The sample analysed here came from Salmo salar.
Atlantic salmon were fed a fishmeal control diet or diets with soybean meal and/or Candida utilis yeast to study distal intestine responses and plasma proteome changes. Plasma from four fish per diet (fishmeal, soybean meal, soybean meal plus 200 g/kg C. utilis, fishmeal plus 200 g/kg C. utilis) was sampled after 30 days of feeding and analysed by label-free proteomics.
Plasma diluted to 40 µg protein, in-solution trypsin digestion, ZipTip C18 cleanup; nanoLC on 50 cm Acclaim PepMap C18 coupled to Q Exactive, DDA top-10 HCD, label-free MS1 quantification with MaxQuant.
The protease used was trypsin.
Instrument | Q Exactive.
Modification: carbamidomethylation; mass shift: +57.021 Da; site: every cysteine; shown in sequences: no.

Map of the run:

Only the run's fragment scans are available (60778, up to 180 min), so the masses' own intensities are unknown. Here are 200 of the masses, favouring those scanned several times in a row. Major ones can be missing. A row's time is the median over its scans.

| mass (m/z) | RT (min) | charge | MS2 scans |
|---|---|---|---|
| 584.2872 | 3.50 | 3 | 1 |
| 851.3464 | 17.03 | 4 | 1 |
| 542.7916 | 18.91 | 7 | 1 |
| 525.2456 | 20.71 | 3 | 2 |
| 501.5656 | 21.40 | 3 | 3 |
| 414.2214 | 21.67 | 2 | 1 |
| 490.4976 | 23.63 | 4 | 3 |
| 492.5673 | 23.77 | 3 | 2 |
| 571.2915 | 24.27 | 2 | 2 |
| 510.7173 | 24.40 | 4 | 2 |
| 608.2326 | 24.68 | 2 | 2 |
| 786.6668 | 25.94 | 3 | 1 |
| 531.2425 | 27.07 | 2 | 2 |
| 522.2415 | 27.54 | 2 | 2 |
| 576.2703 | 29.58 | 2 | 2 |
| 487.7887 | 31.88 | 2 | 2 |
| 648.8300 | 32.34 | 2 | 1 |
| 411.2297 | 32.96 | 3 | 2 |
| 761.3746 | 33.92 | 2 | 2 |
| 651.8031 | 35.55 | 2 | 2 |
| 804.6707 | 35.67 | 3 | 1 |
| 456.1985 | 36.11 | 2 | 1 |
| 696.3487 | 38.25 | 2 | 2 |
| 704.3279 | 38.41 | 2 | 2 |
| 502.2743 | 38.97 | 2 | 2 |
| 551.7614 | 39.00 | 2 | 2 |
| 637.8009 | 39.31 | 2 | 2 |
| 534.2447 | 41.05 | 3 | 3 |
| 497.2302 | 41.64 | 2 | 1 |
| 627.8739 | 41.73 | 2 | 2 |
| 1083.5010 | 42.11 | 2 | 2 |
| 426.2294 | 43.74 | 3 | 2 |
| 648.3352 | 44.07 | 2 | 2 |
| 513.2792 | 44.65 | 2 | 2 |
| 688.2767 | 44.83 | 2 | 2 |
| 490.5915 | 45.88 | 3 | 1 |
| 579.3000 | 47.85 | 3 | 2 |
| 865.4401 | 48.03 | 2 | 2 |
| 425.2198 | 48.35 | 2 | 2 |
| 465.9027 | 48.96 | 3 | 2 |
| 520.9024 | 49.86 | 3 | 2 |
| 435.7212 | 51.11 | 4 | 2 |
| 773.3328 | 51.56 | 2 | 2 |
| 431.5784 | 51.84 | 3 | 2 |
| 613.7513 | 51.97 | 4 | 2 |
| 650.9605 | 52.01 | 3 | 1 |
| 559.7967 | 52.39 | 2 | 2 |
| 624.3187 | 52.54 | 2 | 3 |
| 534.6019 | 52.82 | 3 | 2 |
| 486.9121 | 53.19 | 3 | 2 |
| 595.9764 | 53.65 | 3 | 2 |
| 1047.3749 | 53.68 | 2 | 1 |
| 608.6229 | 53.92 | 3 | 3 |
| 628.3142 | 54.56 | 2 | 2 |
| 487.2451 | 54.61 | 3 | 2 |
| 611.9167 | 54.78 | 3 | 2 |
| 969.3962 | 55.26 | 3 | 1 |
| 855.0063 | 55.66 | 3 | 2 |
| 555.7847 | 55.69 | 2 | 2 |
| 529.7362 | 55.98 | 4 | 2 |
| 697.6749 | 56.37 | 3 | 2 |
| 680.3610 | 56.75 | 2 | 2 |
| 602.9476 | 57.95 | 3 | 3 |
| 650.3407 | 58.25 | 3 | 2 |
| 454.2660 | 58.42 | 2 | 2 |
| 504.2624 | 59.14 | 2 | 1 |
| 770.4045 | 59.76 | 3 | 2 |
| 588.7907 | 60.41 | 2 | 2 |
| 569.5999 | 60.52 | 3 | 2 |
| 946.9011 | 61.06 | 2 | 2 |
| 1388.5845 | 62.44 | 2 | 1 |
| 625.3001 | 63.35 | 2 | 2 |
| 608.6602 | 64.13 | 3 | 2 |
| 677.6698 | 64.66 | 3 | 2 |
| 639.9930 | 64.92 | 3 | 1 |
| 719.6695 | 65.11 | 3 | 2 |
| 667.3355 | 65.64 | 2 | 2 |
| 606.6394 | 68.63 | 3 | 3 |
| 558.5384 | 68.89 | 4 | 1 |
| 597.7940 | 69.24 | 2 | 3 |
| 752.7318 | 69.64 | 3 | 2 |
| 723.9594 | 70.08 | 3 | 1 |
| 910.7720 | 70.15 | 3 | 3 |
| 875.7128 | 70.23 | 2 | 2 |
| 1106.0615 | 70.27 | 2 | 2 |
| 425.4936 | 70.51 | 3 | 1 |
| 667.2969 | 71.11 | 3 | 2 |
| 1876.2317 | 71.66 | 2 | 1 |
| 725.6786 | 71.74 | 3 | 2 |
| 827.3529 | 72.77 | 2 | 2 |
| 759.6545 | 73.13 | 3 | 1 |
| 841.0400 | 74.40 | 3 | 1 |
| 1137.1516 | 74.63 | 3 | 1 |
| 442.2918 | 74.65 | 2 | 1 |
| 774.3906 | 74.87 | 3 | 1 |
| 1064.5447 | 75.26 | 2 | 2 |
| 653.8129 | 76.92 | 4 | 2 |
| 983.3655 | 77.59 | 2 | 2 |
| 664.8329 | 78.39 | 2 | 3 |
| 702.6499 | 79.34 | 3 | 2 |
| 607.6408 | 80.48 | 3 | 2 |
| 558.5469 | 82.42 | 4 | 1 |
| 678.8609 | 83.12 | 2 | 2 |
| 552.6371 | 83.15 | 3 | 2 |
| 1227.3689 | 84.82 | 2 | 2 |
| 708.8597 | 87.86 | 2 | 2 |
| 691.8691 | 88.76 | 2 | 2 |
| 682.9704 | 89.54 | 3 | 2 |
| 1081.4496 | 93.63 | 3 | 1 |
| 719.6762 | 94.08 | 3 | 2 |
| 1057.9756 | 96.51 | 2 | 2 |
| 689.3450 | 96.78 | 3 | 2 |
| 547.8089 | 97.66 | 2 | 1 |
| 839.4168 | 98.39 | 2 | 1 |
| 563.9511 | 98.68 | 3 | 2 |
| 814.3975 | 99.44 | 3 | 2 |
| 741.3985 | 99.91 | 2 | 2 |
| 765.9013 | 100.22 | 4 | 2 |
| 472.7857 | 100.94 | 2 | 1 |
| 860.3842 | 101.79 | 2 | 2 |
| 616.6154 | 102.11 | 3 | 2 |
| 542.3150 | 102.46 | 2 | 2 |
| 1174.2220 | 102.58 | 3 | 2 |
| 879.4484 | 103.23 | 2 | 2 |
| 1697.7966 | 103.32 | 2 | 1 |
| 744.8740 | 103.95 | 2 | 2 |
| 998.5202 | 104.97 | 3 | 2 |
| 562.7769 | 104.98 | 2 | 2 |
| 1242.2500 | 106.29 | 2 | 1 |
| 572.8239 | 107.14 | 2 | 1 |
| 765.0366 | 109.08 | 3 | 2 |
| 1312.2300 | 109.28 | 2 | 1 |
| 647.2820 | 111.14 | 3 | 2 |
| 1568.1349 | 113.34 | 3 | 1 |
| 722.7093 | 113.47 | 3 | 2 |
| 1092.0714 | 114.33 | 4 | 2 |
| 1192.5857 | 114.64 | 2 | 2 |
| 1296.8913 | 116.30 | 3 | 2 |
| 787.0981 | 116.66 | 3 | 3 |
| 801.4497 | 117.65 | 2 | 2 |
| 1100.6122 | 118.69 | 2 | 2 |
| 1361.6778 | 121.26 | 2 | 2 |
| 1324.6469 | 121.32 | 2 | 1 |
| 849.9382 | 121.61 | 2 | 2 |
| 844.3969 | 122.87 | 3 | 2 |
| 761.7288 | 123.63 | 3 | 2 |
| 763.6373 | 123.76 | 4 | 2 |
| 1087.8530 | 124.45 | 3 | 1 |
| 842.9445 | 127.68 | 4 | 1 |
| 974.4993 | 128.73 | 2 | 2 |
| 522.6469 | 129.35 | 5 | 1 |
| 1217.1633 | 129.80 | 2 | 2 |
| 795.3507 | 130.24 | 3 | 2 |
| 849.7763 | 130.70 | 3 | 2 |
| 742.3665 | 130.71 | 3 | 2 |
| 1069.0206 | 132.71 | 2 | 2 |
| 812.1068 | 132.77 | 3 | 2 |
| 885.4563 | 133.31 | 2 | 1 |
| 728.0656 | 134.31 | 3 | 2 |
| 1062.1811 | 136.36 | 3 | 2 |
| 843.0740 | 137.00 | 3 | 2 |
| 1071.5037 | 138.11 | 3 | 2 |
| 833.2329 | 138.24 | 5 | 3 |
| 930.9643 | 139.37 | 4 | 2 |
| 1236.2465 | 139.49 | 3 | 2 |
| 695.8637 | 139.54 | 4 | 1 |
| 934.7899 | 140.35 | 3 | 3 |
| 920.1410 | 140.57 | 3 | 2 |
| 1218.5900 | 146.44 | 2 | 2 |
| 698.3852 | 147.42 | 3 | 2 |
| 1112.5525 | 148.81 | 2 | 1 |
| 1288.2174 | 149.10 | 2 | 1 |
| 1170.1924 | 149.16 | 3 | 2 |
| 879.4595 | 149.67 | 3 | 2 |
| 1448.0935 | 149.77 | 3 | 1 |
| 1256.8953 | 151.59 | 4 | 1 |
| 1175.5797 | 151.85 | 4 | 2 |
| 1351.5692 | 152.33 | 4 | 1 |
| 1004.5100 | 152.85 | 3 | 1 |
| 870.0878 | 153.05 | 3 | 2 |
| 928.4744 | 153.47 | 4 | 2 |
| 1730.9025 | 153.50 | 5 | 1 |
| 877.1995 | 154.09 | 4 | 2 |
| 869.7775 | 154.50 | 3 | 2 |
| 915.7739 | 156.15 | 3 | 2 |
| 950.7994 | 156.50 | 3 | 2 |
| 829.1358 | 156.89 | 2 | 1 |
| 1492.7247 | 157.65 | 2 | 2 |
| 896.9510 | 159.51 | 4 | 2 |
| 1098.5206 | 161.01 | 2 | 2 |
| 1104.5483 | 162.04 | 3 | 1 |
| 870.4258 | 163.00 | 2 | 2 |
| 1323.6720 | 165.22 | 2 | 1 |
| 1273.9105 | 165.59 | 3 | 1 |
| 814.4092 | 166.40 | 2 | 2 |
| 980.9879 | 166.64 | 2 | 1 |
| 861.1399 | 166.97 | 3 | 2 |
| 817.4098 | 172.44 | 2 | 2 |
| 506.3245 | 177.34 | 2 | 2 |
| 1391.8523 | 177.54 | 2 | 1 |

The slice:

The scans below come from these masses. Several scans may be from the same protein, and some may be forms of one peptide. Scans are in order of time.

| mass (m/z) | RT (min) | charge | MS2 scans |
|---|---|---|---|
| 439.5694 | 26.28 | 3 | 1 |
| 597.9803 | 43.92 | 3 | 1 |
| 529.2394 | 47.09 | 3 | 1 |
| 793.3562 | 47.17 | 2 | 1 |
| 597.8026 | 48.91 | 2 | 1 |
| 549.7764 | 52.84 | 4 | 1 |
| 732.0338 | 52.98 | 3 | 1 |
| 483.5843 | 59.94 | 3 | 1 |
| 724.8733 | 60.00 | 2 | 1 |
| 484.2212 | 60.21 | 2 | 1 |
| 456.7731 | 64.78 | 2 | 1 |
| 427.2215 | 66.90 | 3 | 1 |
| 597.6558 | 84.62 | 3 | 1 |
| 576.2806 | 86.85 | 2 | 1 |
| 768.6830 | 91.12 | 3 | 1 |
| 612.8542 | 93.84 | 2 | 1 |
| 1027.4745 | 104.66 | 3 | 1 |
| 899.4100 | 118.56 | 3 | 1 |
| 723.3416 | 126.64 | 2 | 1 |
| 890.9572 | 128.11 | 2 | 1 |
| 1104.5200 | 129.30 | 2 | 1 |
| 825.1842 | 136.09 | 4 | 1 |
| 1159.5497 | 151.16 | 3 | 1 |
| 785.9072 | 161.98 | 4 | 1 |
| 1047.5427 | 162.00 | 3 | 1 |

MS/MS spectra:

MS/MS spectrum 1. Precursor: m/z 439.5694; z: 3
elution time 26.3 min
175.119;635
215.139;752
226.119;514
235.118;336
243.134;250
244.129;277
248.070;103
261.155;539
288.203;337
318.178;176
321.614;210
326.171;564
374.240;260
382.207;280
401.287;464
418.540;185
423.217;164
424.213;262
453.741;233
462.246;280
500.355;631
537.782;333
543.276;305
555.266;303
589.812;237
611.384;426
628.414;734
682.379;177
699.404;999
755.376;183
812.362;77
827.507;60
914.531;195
Suggested sequence: IECSKPEVLNK [secure, 99%]
Protein: EGF-like domain-containing protein (LOC106606371, A0A1S3S0Q1)
Interpreted peaks:
a2	215.139
b2	243.134
y2-NH3	244.129
y2	261.155
int. PEV	326.171
y3	374.240
y9 2+	537.782
y6-NH3	682.379
y6	699.404
y8	914.531

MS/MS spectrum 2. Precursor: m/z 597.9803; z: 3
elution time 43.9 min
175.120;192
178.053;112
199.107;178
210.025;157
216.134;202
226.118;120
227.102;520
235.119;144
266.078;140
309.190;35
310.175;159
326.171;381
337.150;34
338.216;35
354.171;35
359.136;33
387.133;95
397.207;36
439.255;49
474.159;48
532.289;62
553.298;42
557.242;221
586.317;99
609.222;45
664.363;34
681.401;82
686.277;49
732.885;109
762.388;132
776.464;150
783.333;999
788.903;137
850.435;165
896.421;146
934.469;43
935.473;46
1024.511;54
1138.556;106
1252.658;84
Suggested sequence: SKPEVLNKLPECSYK [secure, 99%]
Protein: EGF-like domain-containing protein (LOC106606371, A0A1S3S0Q1)
Interpreted peaks:
y3 2+	199.107
b2	216.134
int. PE	227.102
y2	310.175
int. PEV	326.171
int. PEC	387.133
y3	397.207
int. PEVL	439.255
int. PEVLN	553.298
y4	557.242
y5	686.277
b13-H2O 2+	732.885
y6	783.333
y13 2+	788.903
y7	896.421
y8	1024.511
y9	1138.556

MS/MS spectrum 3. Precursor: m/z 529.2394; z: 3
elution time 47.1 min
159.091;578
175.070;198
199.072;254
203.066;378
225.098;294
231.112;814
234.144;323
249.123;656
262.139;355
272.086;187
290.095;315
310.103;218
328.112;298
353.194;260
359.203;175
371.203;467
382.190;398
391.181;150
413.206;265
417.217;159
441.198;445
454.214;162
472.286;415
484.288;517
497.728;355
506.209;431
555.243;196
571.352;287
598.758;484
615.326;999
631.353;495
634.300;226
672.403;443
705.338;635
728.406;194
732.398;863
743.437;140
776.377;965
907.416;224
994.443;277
Suggested sequence: EFLSDSMAAKDEDK [secure, 99%]
Protein: EGF-like domain-containing protein (LOC106606371, A0A1S3S0Q1)
Interpreted peaks:
a2	249.123
y2	262.139
y3	391.181
y8 2+	454.214
y9 2+	497.728
y4	506.209
y10 2+	555.243
y11 2+	598.758
y5	634.300
y6	705.338
y7	776.377
y8	907.416
y9	994.443

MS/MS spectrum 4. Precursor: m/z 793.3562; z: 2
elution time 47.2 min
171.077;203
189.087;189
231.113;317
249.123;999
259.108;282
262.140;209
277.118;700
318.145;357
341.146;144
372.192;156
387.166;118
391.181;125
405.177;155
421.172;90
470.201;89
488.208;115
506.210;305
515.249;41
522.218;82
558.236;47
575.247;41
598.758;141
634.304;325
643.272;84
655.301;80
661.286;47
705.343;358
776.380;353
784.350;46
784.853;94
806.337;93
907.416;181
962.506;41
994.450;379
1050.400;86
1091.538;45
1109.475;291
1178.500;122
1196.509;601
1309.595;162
The same neutral mass as scan 3, at another charge and at about the same time. Shared peaks include scan 3's y3, y4, y5, y6, y7, y8, y9 and y11 2+.
Suggested sequence: EFLSDSMAAKDEDK [secure, 99%]
Protein: EGF-like domain-containing protein (LOC106606371, A0A1S3S0Q1)
Interpreted peaks:
a2	249.123
b2-H2O	259.108
y2	262.140
b2	277.118
b3-H2O	372.192
y3	391.181
y4	506.210
y11 2+	598.758
y5	634.304
y12 2+	655.301
b6-H2O	661.286
y6	705.343
y7	776.380
p-H2O 2+	784.350
y8	907.416
y9	994.450
y10	1109.475
b11-NH3	1178.500
y11	1196.509
y12	1309.595

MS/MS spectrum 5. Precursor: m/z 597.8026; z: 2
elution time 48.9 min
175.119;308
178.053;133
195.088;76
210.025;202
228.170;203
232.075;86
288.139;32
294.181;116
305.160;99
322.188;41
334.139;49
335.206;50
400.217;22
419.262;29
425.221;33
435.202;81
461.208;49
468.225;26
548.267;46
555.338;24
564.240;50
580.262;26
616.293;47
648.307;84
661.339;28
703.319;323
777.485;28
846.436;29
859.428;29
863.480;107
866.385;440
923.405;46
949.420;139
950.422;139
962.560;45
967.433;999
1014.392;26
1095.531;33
Suggested sequence: VKTYSMYFR [secure, 99%]
Protein: EGF-like domain-containing protein (LOC106606371, A0A1S3S0Q1)
Interpreted peaks:
y1	175.119
b2	228.170
y2-NH3	305.160
y2	322.188
y3-NH3	468.225
y8 2+	548.267
y4	616.293
y5	703.319
y6	866.385
y7-H2O	949.420
y7-H2O 13C	950.422
y7	967.433
y8	1095.531

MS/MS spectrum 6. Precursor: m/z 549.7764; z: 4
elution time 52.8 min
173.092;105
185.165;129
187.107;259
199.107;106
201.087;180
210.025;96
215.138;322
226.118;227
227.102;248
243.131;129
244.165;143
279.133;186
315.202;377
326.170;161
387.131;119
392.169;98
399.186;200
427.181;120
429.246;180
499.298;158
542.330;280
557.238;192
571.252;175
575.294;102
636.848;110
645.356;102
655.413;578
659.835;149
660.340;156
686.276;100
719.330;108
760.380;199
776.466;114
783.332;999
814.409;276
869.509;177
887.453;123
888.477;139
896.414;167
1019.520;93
Suggested sequence: IECSKPEVLNKLPECSYK via the M+2 peak [uncertain, 60%] / IECSKPEVLN[+0.9840]KLPECSYK via the M+1 peak [outside chance, 25%]
Deamidation and a 13C precursor both add about 1 Da.
Protein: EGF-like domain-containing protein (LOC106606371, A0A1S3S0Q1)
Interpreted peaks (first sequence):
y3 2+	199.107
a2	215.138
b2	243.131
int. PEV	326.170
int. PEC	387.131
y6 2+	392.169
y4	557.238
y5	686.276
y6	783.332
y15-H2O 2+	887.453
y7	896.414

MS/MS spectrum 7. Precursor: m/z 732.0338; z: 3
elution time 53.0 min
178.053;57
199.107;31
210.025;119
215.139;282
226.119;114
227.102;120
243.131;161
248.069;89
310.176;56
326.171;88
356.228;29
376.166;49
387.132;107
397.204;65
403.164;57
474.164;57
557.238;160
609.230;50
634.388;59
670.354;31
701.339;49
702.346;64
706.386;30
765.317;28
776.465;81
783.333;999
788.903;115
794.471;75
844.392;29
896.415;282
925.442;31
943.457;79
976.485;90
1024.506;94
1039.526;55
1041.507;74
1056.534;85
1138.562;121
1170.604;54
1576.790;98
Relative to scan 2, the neutral mass is about 402.16 Da heavier. Shared peaks include that scan's y3, y3 2+, y4, y6, y7, y8, y9 and y13 2+.
Suggested sequence: IECSKPEVLNKLPECSYK [secure, 99%]
Protein: EGF-like domain-containing protein (LOC106606371, A0A1S3S0Q1)
Interpreted peaks:
y3 2+	199.107
a2	215.139
int. PE	227.102
b2	243.131
int. CS	248.069
y2	310.176
int. PEV	326.171
int. LNK	356.228
int. CSK	376.166
int. PEC	387.132
y3	397.204
b3	403.164
int. PECS	474.164
y4	557.238
b12 2+	706.386
y6-H2O	765.317
y6	783.333
y13 2+	788.903
b7	844.392
y7	896.415
b8-H2O	925.442
b8	943.457
y16 2+	976.485
y8	1024.506
b9-NH3	1039.526
b9	1056.534
y9	1138.562
b10	1170.604
y13	1576.790

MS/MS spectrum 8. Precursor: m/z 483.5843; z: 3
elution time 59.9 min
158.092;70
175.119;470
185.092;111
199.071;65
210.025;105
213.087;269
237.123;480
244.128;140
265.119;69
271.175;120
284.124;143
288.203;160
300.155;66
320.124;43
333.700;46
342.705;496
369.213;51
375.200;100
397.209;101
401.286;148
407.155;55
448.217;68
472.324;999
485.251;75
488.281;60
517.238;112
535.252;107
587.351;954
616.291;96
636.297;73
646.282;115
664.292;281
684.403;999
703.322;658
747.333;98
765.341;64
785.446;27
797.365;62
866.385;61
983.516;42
Suggested sequence: KDGFSETPDALIR [secure, 99%]
Protein: EGF-like domain-containing protein (LOC106606371, A0A1S3S0Q1)
Interpreted peaks:
y1-NH3	158.092
y1	175.119
int. PD-CO	185.092
int. PD	213.087
b2	244.128
y2-NH3	271.175
b3-NH3	284.124
y2	288.203
int. DAL	300.155
int. DGF	320.124
y6-H2O 2+	333.700
y6 2+	342.705
int. PDAL	397.209
y3	401.286
int. DGFS	407.155
b4	448.217
y4	472.324
b5-H2O	517.238
b5	535.252
y5	587.351
a6	636.297
b6-H2O	646.282
b6	664.292
y6	684.403
b7-H2O	747.333
b7	765.341
y7	785.446
y9-H2O	983.516
Probably co-isolated: TYSMYFR (2+), giving b2 265.119, y3 485.251, y4 616.291, y5 703.322, y6 866.385

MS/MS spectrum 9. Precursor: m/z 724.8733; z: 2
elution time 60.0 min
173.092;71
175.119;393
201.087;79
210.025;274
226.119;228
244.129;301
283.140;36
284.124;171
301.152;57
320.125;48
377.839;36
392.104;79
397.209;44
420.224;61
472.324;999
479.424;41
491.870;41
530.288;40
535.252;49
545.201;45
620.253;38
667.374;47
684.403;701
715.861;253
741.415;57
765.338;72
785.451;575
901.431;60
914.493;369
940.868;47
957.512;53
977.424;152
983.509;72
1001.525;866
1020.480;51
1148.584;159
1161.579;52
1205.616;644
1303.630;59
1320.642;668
Same neutral mass as scan 8, in a different charge state and at about the same time. Shared peaks include scan 8's b2, b5, b7, y1, y4, y6 and y7.
Suggested sequence: KDGFSETPDALIR [secure, 99%]
Protein: EGF-like domain-containing protein (LOC106606371, A0A1S3S0Q1)
Interpreted peaks:
y1	175.119
b2-H2O	226.119
b2	244.129
b3-H2O	283.140
b3-NH3	284.124
b3	301.152
int. DGF	320.125
int. PDAL	397.209
y4	472.324
b5	535.252
y6-NH3	667.374
y6	684.403
p-H2O 2+	715.861
b7	765.338
y7	785.451
y8	914.493
b9	977.424
y9-H2O	983.509
y9	1001.525
y10	1148.584
y11	1205.616
y12	1320.642

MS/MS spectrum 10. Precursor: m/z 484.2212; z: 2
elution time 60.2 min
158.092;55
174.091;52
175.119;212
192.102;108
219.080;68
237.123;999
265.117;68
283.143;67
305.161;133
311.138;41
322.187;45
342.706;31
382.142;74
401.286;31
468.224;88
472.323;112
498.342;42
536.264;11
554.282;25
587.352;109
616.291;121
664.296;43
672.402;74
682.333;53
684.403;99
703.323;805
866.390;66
Compared with scan 5, this peptide measures about 227.16 Da lighter. Recurring here: that scan's y1, y2, y4, y5 and y6.
Suggested sequence: TYSMYFR [secure, 99%]
Protein: EGF-like domain-containing protein (LOC106606371, A0A1S3S0Q1)
Interpreted peaks:
y1-NH3	158.092
y1	175.119
int. SM	219.080
a2	237.123
b2	265.117
int. YF-CO	283.143
y2-NH3	305.161
int. YF	311.138
y2	322.187
int. YSM	382.142
y3-NH3	468.224
y4	616.291
y5	703.323
y6	866.390
Probably co-isolated: KDGFSETPDALIR (3+), giving y3 401.286, y4 472.323, y5 587.352, b6 664.296, y6 684.403

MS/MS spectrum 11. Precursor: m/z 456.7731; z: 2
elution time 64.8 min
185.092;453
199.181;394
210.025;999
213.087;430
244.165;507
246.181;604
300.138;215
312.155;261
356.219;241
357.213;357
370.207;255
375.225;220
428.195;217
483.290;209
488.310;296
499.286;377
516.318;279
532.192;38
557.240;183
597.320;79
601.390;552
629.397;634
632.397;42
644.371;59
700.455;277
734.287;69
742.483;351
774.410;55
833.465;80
Suggested sequence: DPVLIEVK [secure, 99%]
Protein: EGF-like domain-containing protein (LOC106606371, A0A1S3S0Q1)
Interpreted peaks:
a2	185.092
b2	213.087
y2	246.181
b3	312.155
int. LIE	356.219
y3-H2O	357.213
y3	375.225
y4	488.310
y5	601.390
y6	700.455

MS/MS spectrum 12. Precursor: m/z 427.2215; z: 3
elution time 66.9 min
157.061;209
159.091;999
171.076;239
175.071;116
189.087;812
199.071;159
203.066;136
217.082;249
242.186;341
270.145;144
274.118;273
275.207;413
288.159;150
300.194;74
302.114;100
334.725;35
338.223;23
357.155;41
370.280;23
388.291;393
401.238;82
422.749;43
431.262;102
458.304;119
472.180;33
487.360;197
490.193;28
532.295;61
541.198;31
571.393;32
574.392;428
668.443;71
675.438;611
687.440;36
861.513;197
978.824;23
Suggested sequence: DTSDWTSVLKK [secure, 99%]
Protein: EGF-like domain-containing protein (LOC106606371, A0A1S3S0Q1)
Interpreted peaks:
W immonium	159.091
int. SD-CO	175.071
a2	189.087
b2-H2O	199.071
int. SD	203.066
b2	217.082
int. LK	242.186
int. DW-CO	274.118
y2	275.207
int. SVL	300.194
int. DW	302.114
y6 2+	338.223
y3-H2O	370.280
y3	388.291
int. TSVL	401.238
y7-NH3 2+	422.749
y7 2+	431.262
y4	487.360
int. TSDW	490.193
y9 2+	532.295
y5	574.392
y6	675.438
y7	861.513

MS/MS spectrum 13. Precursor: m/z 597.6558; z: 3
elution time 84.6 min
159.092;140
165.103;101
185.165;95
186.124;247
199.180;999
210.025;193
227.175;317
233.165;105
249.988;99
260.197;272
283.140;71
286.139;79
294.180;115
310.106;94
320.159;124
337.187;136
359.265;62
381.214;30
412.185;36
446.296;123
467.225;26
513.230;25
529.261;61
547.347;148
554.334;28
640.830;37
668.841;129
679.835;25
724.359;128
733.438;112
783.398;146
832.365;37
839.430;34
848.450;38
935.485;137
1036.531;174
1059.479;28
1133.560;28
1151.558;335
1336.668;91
Suggested sequence: IIVEGKDTSDWTSVLK [secure, 99%]
Protein: EGF-like domain-containing protein (LOC106606371, A0A1S3S0Q1)
Interpreted peaks:
W immonium	159.092
int. GK	186.124
a2	199.180
b2	227.175
y2	260.197
int. VEG	286.139
y3	359.265
y4	446.296
y5	547.347
y12 2+	668.841
y13-H2O 2+	724.359
y15 2+	839.430
y7	848.450
y8	935.485
y9	1036.531
y10	1151.558
y12	1336.668

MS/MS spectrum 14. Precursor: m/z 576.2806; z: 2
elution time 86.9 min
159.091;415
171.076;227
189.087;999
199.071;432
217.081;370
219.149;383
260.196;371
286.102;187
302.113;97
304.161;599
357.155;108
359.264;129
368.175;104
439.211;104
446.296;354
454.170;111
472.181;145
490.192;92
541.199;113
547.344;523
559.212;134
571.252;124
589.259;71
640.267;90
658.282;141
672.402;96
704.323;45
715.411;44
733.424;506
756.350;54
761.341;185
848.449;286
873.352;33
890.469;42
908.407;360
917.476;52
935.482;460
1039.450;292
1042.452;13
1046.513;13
Against scan 12, this peptide measures about 128.10 Da lighter. The peaks in common include scan 12's b2. Shifted by that mass: that scan's y3 to 260.196 (y2 here), y4 to 359.264 (y3 here), y5 to 446.296 (y4 here), y6 to 547.344 (y5 here), y7 to 733.424 (y6 here).
Suggested sequence: DTSDWTSVLK [secure, 99%]
Protein: EGF-like domain-containing protein (LOC106606371, A0A1S3S0Q1)
Interpreted peaks:
W immonium	159.091
a2	189.087
b2-H2O	199.071
b2	217.081
y2	260.196
b3-H2O	286.102
int. DW	302.113
y3	359.264
y4	446.296
int. TSDW	490.192
y5	547.344
y6-H2O	715.411
y6	733.424
y7	848.449
y8-H2O	917.476
y8	935.482
Probably co-isolated: VFAMVHMFGGVEDER (3+), giving y2 304.161, y6 704.323, y7 761.341, y8 908.407, y9 1039.450

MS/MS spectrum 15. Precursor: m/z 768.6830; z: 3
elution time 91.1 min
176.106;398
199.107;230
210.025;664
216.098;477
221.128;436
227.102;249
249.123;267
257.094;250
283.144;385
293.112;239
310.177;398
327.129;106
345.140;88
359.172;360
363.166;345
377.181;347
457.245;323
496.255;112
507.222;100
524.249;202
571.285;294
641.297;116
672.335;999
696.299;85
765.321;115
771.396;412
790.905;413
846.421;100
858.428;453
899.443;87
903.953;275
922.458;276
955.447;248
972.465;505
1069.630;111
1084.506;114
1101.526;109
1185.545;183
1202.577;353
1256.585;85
Suggested sequence: FTQFYENTATENSVTNFYK [secure, 99%]
Protein: EGF-like domain-containing protein (LOC106606371, A0A1S3S0Q1)
Interpreted peaks:
int. NT	216.098
a2	221.128
b2	249.123
int. YE	293.112
y2	310.177
int. ENT-H2O	327.129
int. ENT	345.140
b3-H2O	359.172
int. TNF	363.166
b3	377.181
y3	457.245
a4	496.255
b4-NH3	507.222
b4	524.249
y4	571.285
y5	672.335
y6	771.396
y7	858.428
y8-NH3	955.447
y8	972.465
y9-NH3	1084.506
y9	1101.526
y10-NH3	1185.545
y10	1202.577
y11-NH3	1256.585

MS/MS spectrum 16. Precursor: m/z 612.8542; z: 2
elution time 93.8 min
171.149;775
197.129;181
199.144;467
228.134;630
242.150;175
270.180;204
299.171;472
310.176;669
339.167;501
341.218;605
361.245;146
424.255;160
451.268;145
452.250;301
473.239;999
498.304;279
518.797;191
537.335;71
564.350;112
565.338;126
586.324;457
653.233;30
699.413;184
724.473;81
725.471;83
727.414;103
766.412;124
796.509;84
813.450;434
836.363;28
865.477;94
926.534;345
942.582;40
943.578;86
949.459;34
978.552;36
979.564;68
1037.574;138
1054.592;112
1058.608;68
Suggested sequence: GLQLNLIYYK [secure, 99%]
Protein: EGF-like domain-containing protein (LOC106606371, A0A1S3S0Q1)
Interpreted peaks:
b3	299.171
y2	310.176
int. LNL	341.218
y3	473.239
y4	586.324
y5	699.413
y6	813.450
y7	926.534
y8-NH3	1037.574
y8	1054.592
Probably co-isolated: VVAVQYDDFALIHTIK (3+), giving b2 199.144, b3 270.180, y3 361.245, y4 498.304, y6 724.473, y8 942.582

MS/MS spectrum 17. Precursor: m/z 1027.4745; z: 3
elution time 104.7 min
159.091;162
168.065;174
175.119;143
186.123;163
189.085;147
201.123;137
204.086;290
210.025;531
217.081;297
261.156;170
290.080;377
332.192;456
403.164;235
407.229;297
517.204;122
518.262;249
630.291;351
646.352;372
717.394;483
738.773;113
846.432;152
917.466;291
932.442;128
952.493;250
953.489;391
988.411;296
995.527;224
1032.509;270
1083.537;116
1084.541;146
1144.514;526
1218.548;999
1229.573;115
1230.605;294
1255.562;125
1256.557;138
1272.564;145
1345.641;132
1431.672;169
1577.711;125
Suggested sequence: CEINIQDDVM[+15.9949]TVNVNVGEDAEASQVAGGK via the M+2 peak [probable, 95%]
Protein: EGF-like domain-containing protein (LOC106606371, A0A1S3S0Q1)
Interpreted peaks:
y2-H2O	186.123
int. TV	201.123
y3	261.156
b2	290.080
y4	332.192
b3	403.164
b4	517.204
b5	630.291
y7	646.352
y8	717.394
y9	846.432
y10	917.466
b8	988.411
y12-NH3	1144.514
y13	1218.548
y15	1431.672

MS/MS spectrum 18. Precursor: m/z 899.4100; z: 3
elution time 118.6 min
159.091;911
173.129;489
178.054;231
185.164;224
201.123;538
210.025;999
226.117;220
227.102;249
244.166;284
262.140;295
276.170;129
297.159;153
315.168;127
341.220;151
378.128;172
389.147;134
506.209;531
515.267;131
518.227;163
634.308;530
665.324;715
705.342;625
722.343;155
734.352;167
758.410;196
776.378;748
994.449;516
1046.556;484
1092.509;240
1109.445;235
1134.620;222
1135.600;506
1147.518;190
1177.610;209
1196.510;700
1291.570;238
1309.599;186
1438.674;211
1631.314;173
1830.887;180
Suggested sequence: ISNSWDMFKEFLSDSMAAKDEDK via the M+2 peak [probable, 90%]
Protein: EGF-like domain-containing protein (LOC106606371, A0A1S3S0Q1)
Interpreted peaks:
W immonium	159.091
a2	173.129
b2	201.123
y2	262.140
int. FK	276.170
b3-H2O	297.159
b3	315.168
int. SWD	389.147
y4	506.209
y5	634.308
y6	705.342
y7	776.378
y9	994.449
y11	1196.510
y12-H2O	1291.570
y12	1309.599

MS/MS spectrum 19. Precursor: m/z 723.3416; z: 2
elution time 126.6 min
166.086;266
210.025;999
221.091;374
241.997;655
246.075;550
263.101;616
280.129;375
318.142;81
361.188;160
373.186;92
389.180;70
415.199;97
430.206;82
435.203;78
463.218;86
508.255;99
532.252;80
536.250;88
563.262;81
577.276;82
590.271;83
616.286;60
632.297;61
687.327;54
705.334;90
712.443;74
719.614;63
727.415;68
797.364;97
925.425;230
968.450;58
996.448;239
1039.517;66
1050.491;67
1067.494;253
Suggested sequence: YGPAFGGFAGAAVNF [secure, 99%]
Protein: EGF-like domain-containing protein (LOC106606371, A0A1S3S0Q1)
Interpreted peaks:
y1	166.086
b2	221.091
y2-NH3	263.101
y2	280.129
b3	318.142
y3-H2O	361.188
int. GPAF	373.186
b4	389.180
int. PAFGG	430.206
a5	508.255
b5	536.250
int. PAFGGF	577.276
y7-NH3	632.297
b8	797.364
b10	925.425
b11	996.448
b12	1067.494

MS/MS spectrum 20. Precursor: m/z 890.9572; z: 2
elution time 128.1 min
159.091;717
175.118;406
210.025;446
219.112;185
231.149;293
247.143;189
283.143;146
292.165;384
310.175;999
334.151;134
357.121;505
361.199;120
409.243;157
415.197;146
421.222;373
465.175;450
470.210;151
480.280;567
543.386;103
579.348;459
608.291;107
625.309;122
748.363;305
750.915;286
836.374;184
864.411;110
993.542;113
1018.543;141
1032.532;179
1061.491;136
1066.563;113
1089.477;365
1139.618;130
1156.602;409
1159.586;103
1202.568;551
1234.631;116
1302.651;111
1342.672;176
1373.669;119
Suggested sequence: KYFWYDWIVAVYK [secure, 99%]
Protein: EGF-like domain-containing protein (LOC106606371, A0A1S3S0Q1)
Interpreted peaks:
W immonium	159.091
b2	292.165
y2	310.175
int. FW	334.151
y3	409.243
int. DWI	415.197
b3-H2O	421.222
int. WYD	465.175
y4	480.280
y5	579.348
b4-NH3	608.291
b4	625.309
y8	993.542
a7	1061.491
b7	1089.477
y9	1156.602
b8	1202.568
y10	1342.672

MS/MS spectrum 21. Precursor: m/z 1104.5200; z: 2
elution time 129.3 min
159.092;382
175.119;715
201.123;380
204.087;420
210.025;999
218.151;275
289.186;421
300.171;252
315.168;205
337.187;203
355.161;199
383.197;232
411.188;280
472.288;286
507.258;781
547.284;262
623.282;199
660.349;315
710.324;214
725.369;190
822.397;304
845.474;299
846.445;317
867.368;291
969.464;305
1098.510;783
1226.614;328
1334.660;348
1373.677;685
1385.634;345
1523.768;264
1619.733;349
Suggested sequence: ISNSWDMFKEFLSDSMAAK via the M+1 peak [probable, 90%]
Protein: EGF-like domain-containing protein (LOC106606371, A0A1S3S0Q1)
Interpreted peaks:
W immonium	159.092
b2	201.123
y2	218.151
y3	289.186
b3	315.168
y5	507.258
y8	822.397
y9	969.464
y10	1098.510
y11	1226.614
y12	1373.677
b11	1385.634
y14	1619.733

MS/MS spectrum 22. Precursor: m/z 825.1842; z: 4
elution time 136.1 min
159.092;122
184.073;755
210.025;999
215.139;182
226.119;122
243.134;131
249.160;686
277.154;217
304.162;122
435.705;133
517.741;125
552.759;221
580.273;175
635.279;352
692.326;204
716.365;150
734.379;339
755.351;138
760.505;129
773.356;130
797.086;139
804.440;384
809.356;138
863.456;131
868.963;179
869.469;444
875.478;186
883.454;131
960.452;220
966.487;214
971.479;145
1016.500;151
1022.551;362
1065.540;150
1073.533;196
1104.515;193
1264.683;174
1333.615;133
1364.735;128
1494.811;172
Suggested sequence: YLTGEQPSLTENLLELMVNKFSGEVEKVK via the M+2 peak [probable, 85%]
Protein: EGF-like domain-containing protein (LOC106606371, A0A1S3S0Q1)
Interpreted peaks:
a2	249.160
b2	277.154
b6	692.326
y14 2+	804.440
y15 2+	868.963
y15 2+ 13C	869.469
y8	875.478
b9-H2O	971.479
y9	1022.551
y11	1264.683
b12	1333.615
y13	1494.811

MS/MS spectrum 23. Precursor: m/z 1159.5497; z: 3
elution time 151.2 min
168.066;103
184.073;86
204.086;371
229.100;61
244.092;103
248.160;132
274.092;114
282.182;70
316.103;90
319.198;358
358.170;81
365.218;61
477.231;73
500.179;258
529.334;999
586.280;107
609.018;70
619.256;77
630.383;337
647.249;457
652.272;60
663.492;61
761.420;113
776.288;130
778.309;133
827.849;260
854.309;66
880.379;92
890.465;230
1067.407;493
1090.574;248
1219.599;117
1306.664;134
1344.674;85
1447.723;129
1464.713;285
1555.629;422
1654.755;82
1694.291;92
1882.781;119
Suggested sequence: CIENFEQYMKNDVEVIGTSESLEMTPLATK [probable, 90%]
Protein: EGF-like domain-containing protein (LOC106606371, A0A1S3S0Q1)
Interpreted peaks:
int. EN	244.092
y2	248.160
int. PLA	282.182
y3	319.198
int. KND	358.170
b4-NH3	500.179
y5	529.334
y6	630.383
b5-NH3	647.249
y7	761.420
b6-NH3	776.288
b12-NH3 2+	778.309
b13-NH3 2+	827.849
y8	890.465
b8-NH3	1067.407
y10	1090.574
y12	1306.664
y14	1464.713
b12-NH3	1555.629
b15-NH3	1882.781

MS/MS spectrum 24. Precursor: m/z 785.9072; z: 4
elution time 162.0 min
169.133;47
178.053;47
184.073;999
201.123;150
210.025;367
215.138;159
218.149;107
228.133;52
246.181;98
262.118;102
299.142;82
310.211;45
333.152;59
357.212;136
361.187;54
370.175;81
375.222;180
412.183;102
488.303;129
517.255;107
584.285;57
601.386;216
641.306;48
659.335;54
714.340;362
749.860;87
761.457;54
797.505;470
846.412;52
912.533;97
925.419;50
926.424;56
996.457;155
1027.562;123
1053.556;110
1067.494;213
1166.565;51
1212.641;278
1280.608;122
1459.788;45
Against scan 19, this peptide measures about 1694.93 Da heavier. Shared peaks include scan 19's b10, b11 and b12.
Suggested sequence: YGPAFGGFAGAAVNFALAFVGQDDPVLIEVK [probable, 90%]
Protein: EGF-like domain-containing protein (LOC106606371, A0A1S3S0Q1)
Interpreted peaks:
y2	246.181
int. FGG	262.118
int. PVL	310.211
int. NFA	333.152
y3-H2O	357.212
int. VNF	361.187
y3	375.222
y4	488.303
y5	601.386
y7	797.505
y8	912.533
b10	925.419
b10 13C	926.424
b11	996.457
y9	1027.562
b12	1067.494
b13	1166.565
y11	1212.641
b14	1280.608

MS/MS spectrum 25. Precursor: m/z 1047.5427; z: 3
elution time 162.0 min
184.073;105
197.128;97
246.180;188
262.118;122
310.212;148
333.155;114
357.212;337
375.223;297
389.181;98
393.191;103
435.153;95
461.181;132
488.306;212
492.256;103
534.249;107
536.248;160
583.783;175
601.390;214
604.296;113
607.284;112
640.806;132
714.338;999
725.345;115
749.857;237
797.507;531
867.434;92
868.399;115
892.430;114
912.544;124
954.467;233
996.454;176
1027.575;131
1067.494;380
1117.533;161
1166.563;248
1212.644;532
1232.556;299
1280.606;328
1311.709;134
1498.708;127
The same neutral mass as scan 24, at another charge and at about the same time. Recurring here: that scan's y2, y3, y4, y5, y7, y8, y9 and y11.
Suggested sequence: YGPAFGGFAGAAVNFALAFVGQDDPVLIEVK [secure, 99%]
Protein: EGF-like domain-containing protein (LOC106606371, A0A1S3S0Q1)
Interpreted peaks:
int. PV	197.128
y2	246.180
int. NF	262.118
int. PVL	310.212
int. NFA	333.155
y3-H2O	357.212
y3	375.223
b4	389.181
y4	488.306
b5	536.248
y5	601.390
y7	797.507
b9	868.399
y8	912.544
b11	996.454
y9	1027.575
b12	1067.494
b13	1166.563
y11	1212.644
b14	1280.606
y12	1311.709
b16	1498.708

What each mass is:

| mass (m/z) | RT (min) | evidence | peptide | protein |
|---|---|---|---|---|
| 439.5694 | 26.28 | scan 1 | IECSKPEVLNK | EGF-like domain-containing protein (A0A1S3S0Q1) |
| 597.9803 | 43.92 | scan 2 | SKPEVLNKLPECSYK | EGF-like domain-containing protein (A0A1S3S0Q1) |
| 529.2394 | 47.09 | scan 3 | EFLSDSMAAKDEDK | EGF-like domain-containing protein (A0A1S3S0Q1) |
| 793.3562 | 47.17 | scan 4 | EFLSDSMAAKDEDK | EGF-like domain-containing protein (A0A1S3S0Q1) |
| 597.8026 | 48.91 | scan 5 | VKTYSMYFR | EGF-like domain-containing protein (A0A1S3S0Q1) |
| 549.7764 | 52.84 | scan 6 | IECSKPEVLNKLPECSYK via the M+2 peak (uncertain) | EGF-like domain-containing protein (A0A1S3S0Q1) |
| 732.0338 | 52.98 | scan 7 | IECSKPEVLNKLPECSYK | EGF-like domain-containing protein (A0A1S3S0Q1) |
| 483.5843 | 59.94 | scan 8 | KDGFSETPDALIR | EGF-like domain-containing protein (A0A1S3S0Q1) |
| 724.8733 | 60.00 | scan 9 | KDGFSETPDALIR | EGF-like domain-containing protein (A0A1S3S0Q1) |
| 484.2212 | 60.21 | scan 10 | TYSMYFR | EGF-like domain-containing protein (A0A1S3S0Q1) |
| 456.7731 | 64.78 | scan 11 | DPVLIEVK | EGF-like domain-containing protein (A0A1S3S0Q1) |
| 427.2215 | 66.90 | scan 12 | DTSDWTSVLKK | EGF-like domain-containing protein (A0A1S3S0Q1) |
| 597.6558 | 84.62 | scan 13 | IIVEGKDTSDWTSVLK | EGF-like domain-containing protein (A0A1S3S0Q1) |
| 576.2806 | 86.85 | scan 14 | DTSDWTSVLK | EGF-like domain-containing protein (A0A1S3S0Q1) |
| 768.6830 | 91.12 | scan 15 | FTQFYENTATENSVTNFYK | EGF-like domain-containing protein (A0A1S3S0Q1) |
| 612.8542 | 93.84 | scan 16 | GLQLNLIYYK | EGF-like domain-containing protein (A0A1S3S0Q1) |
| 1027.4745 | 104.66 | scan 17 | CEINIQDDVM[+15.9949]TVNVNVGEDAEASQVAGGK via the M+2 peak | EGF-like domain-containing protein (A0A1S3S0Q1) |
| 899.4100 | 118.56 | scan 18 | ISNSWDMFKEFLSDSMAAKDEDK via the M+2 peak | EGF-like domain-containing protein (A0A1S3S0Q1) |
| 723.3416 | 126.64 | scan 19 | YGPAFGGFAGAAVNF | EGF-like domain-containing protein (A0A1S3S0Q1) |
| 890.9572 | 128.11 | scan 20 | KYFWYDWIVAVYK | EGF-like domain-containing protein (A0A1S3S0Q1) |
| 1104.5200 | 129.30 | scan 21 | ISNSWDMFKEFLSDSMAAK via the M+1 peak | EGF-like domain-containing protein (A0A1S3S0Q1) |
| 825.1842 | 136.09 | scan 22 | YLTGEQPSLTENLLELMVNKFSGEVEKVK via the M+2 peak | EGF-like domain-containing protein (A0A1S3S0Q1) |
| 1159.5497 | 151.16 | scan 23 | CIENFEQYMKNDVEVIGTSESLEMTPLATK | EGF-like domain-containing protein (A0A1S3S0Q1) |
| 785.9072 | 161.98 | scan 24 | YGPAFGGFAGAAVNFALAFVGQDDPVLIEVK | EGF-like domain-containing protein (A0A1S3S0Q1) |
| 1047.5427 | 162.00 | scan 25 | YGPAFGGFAGAAVNFALAFVGQDDPVLIEVK | EGF-like domain-containing protein (A0A1S3S0Q1) |

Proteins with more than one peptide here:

- Scans 1, 2, 3, 4, 5, 6, 7, 8, 9, 10, 11, 12, 13, 14, 15, 16, 17, 18, 19, 20, 21, 22, 23, 24 and 25: 21 peptides of EGF-like domain-containing protein (LOC106606371, A0A1S3S0Q1). These scans cover residues 49-65, 73-103, 143-165, 173-227, 233-242, 273-302, 310-322, 371-388, 413-425 and 482-510 of its 512 residues.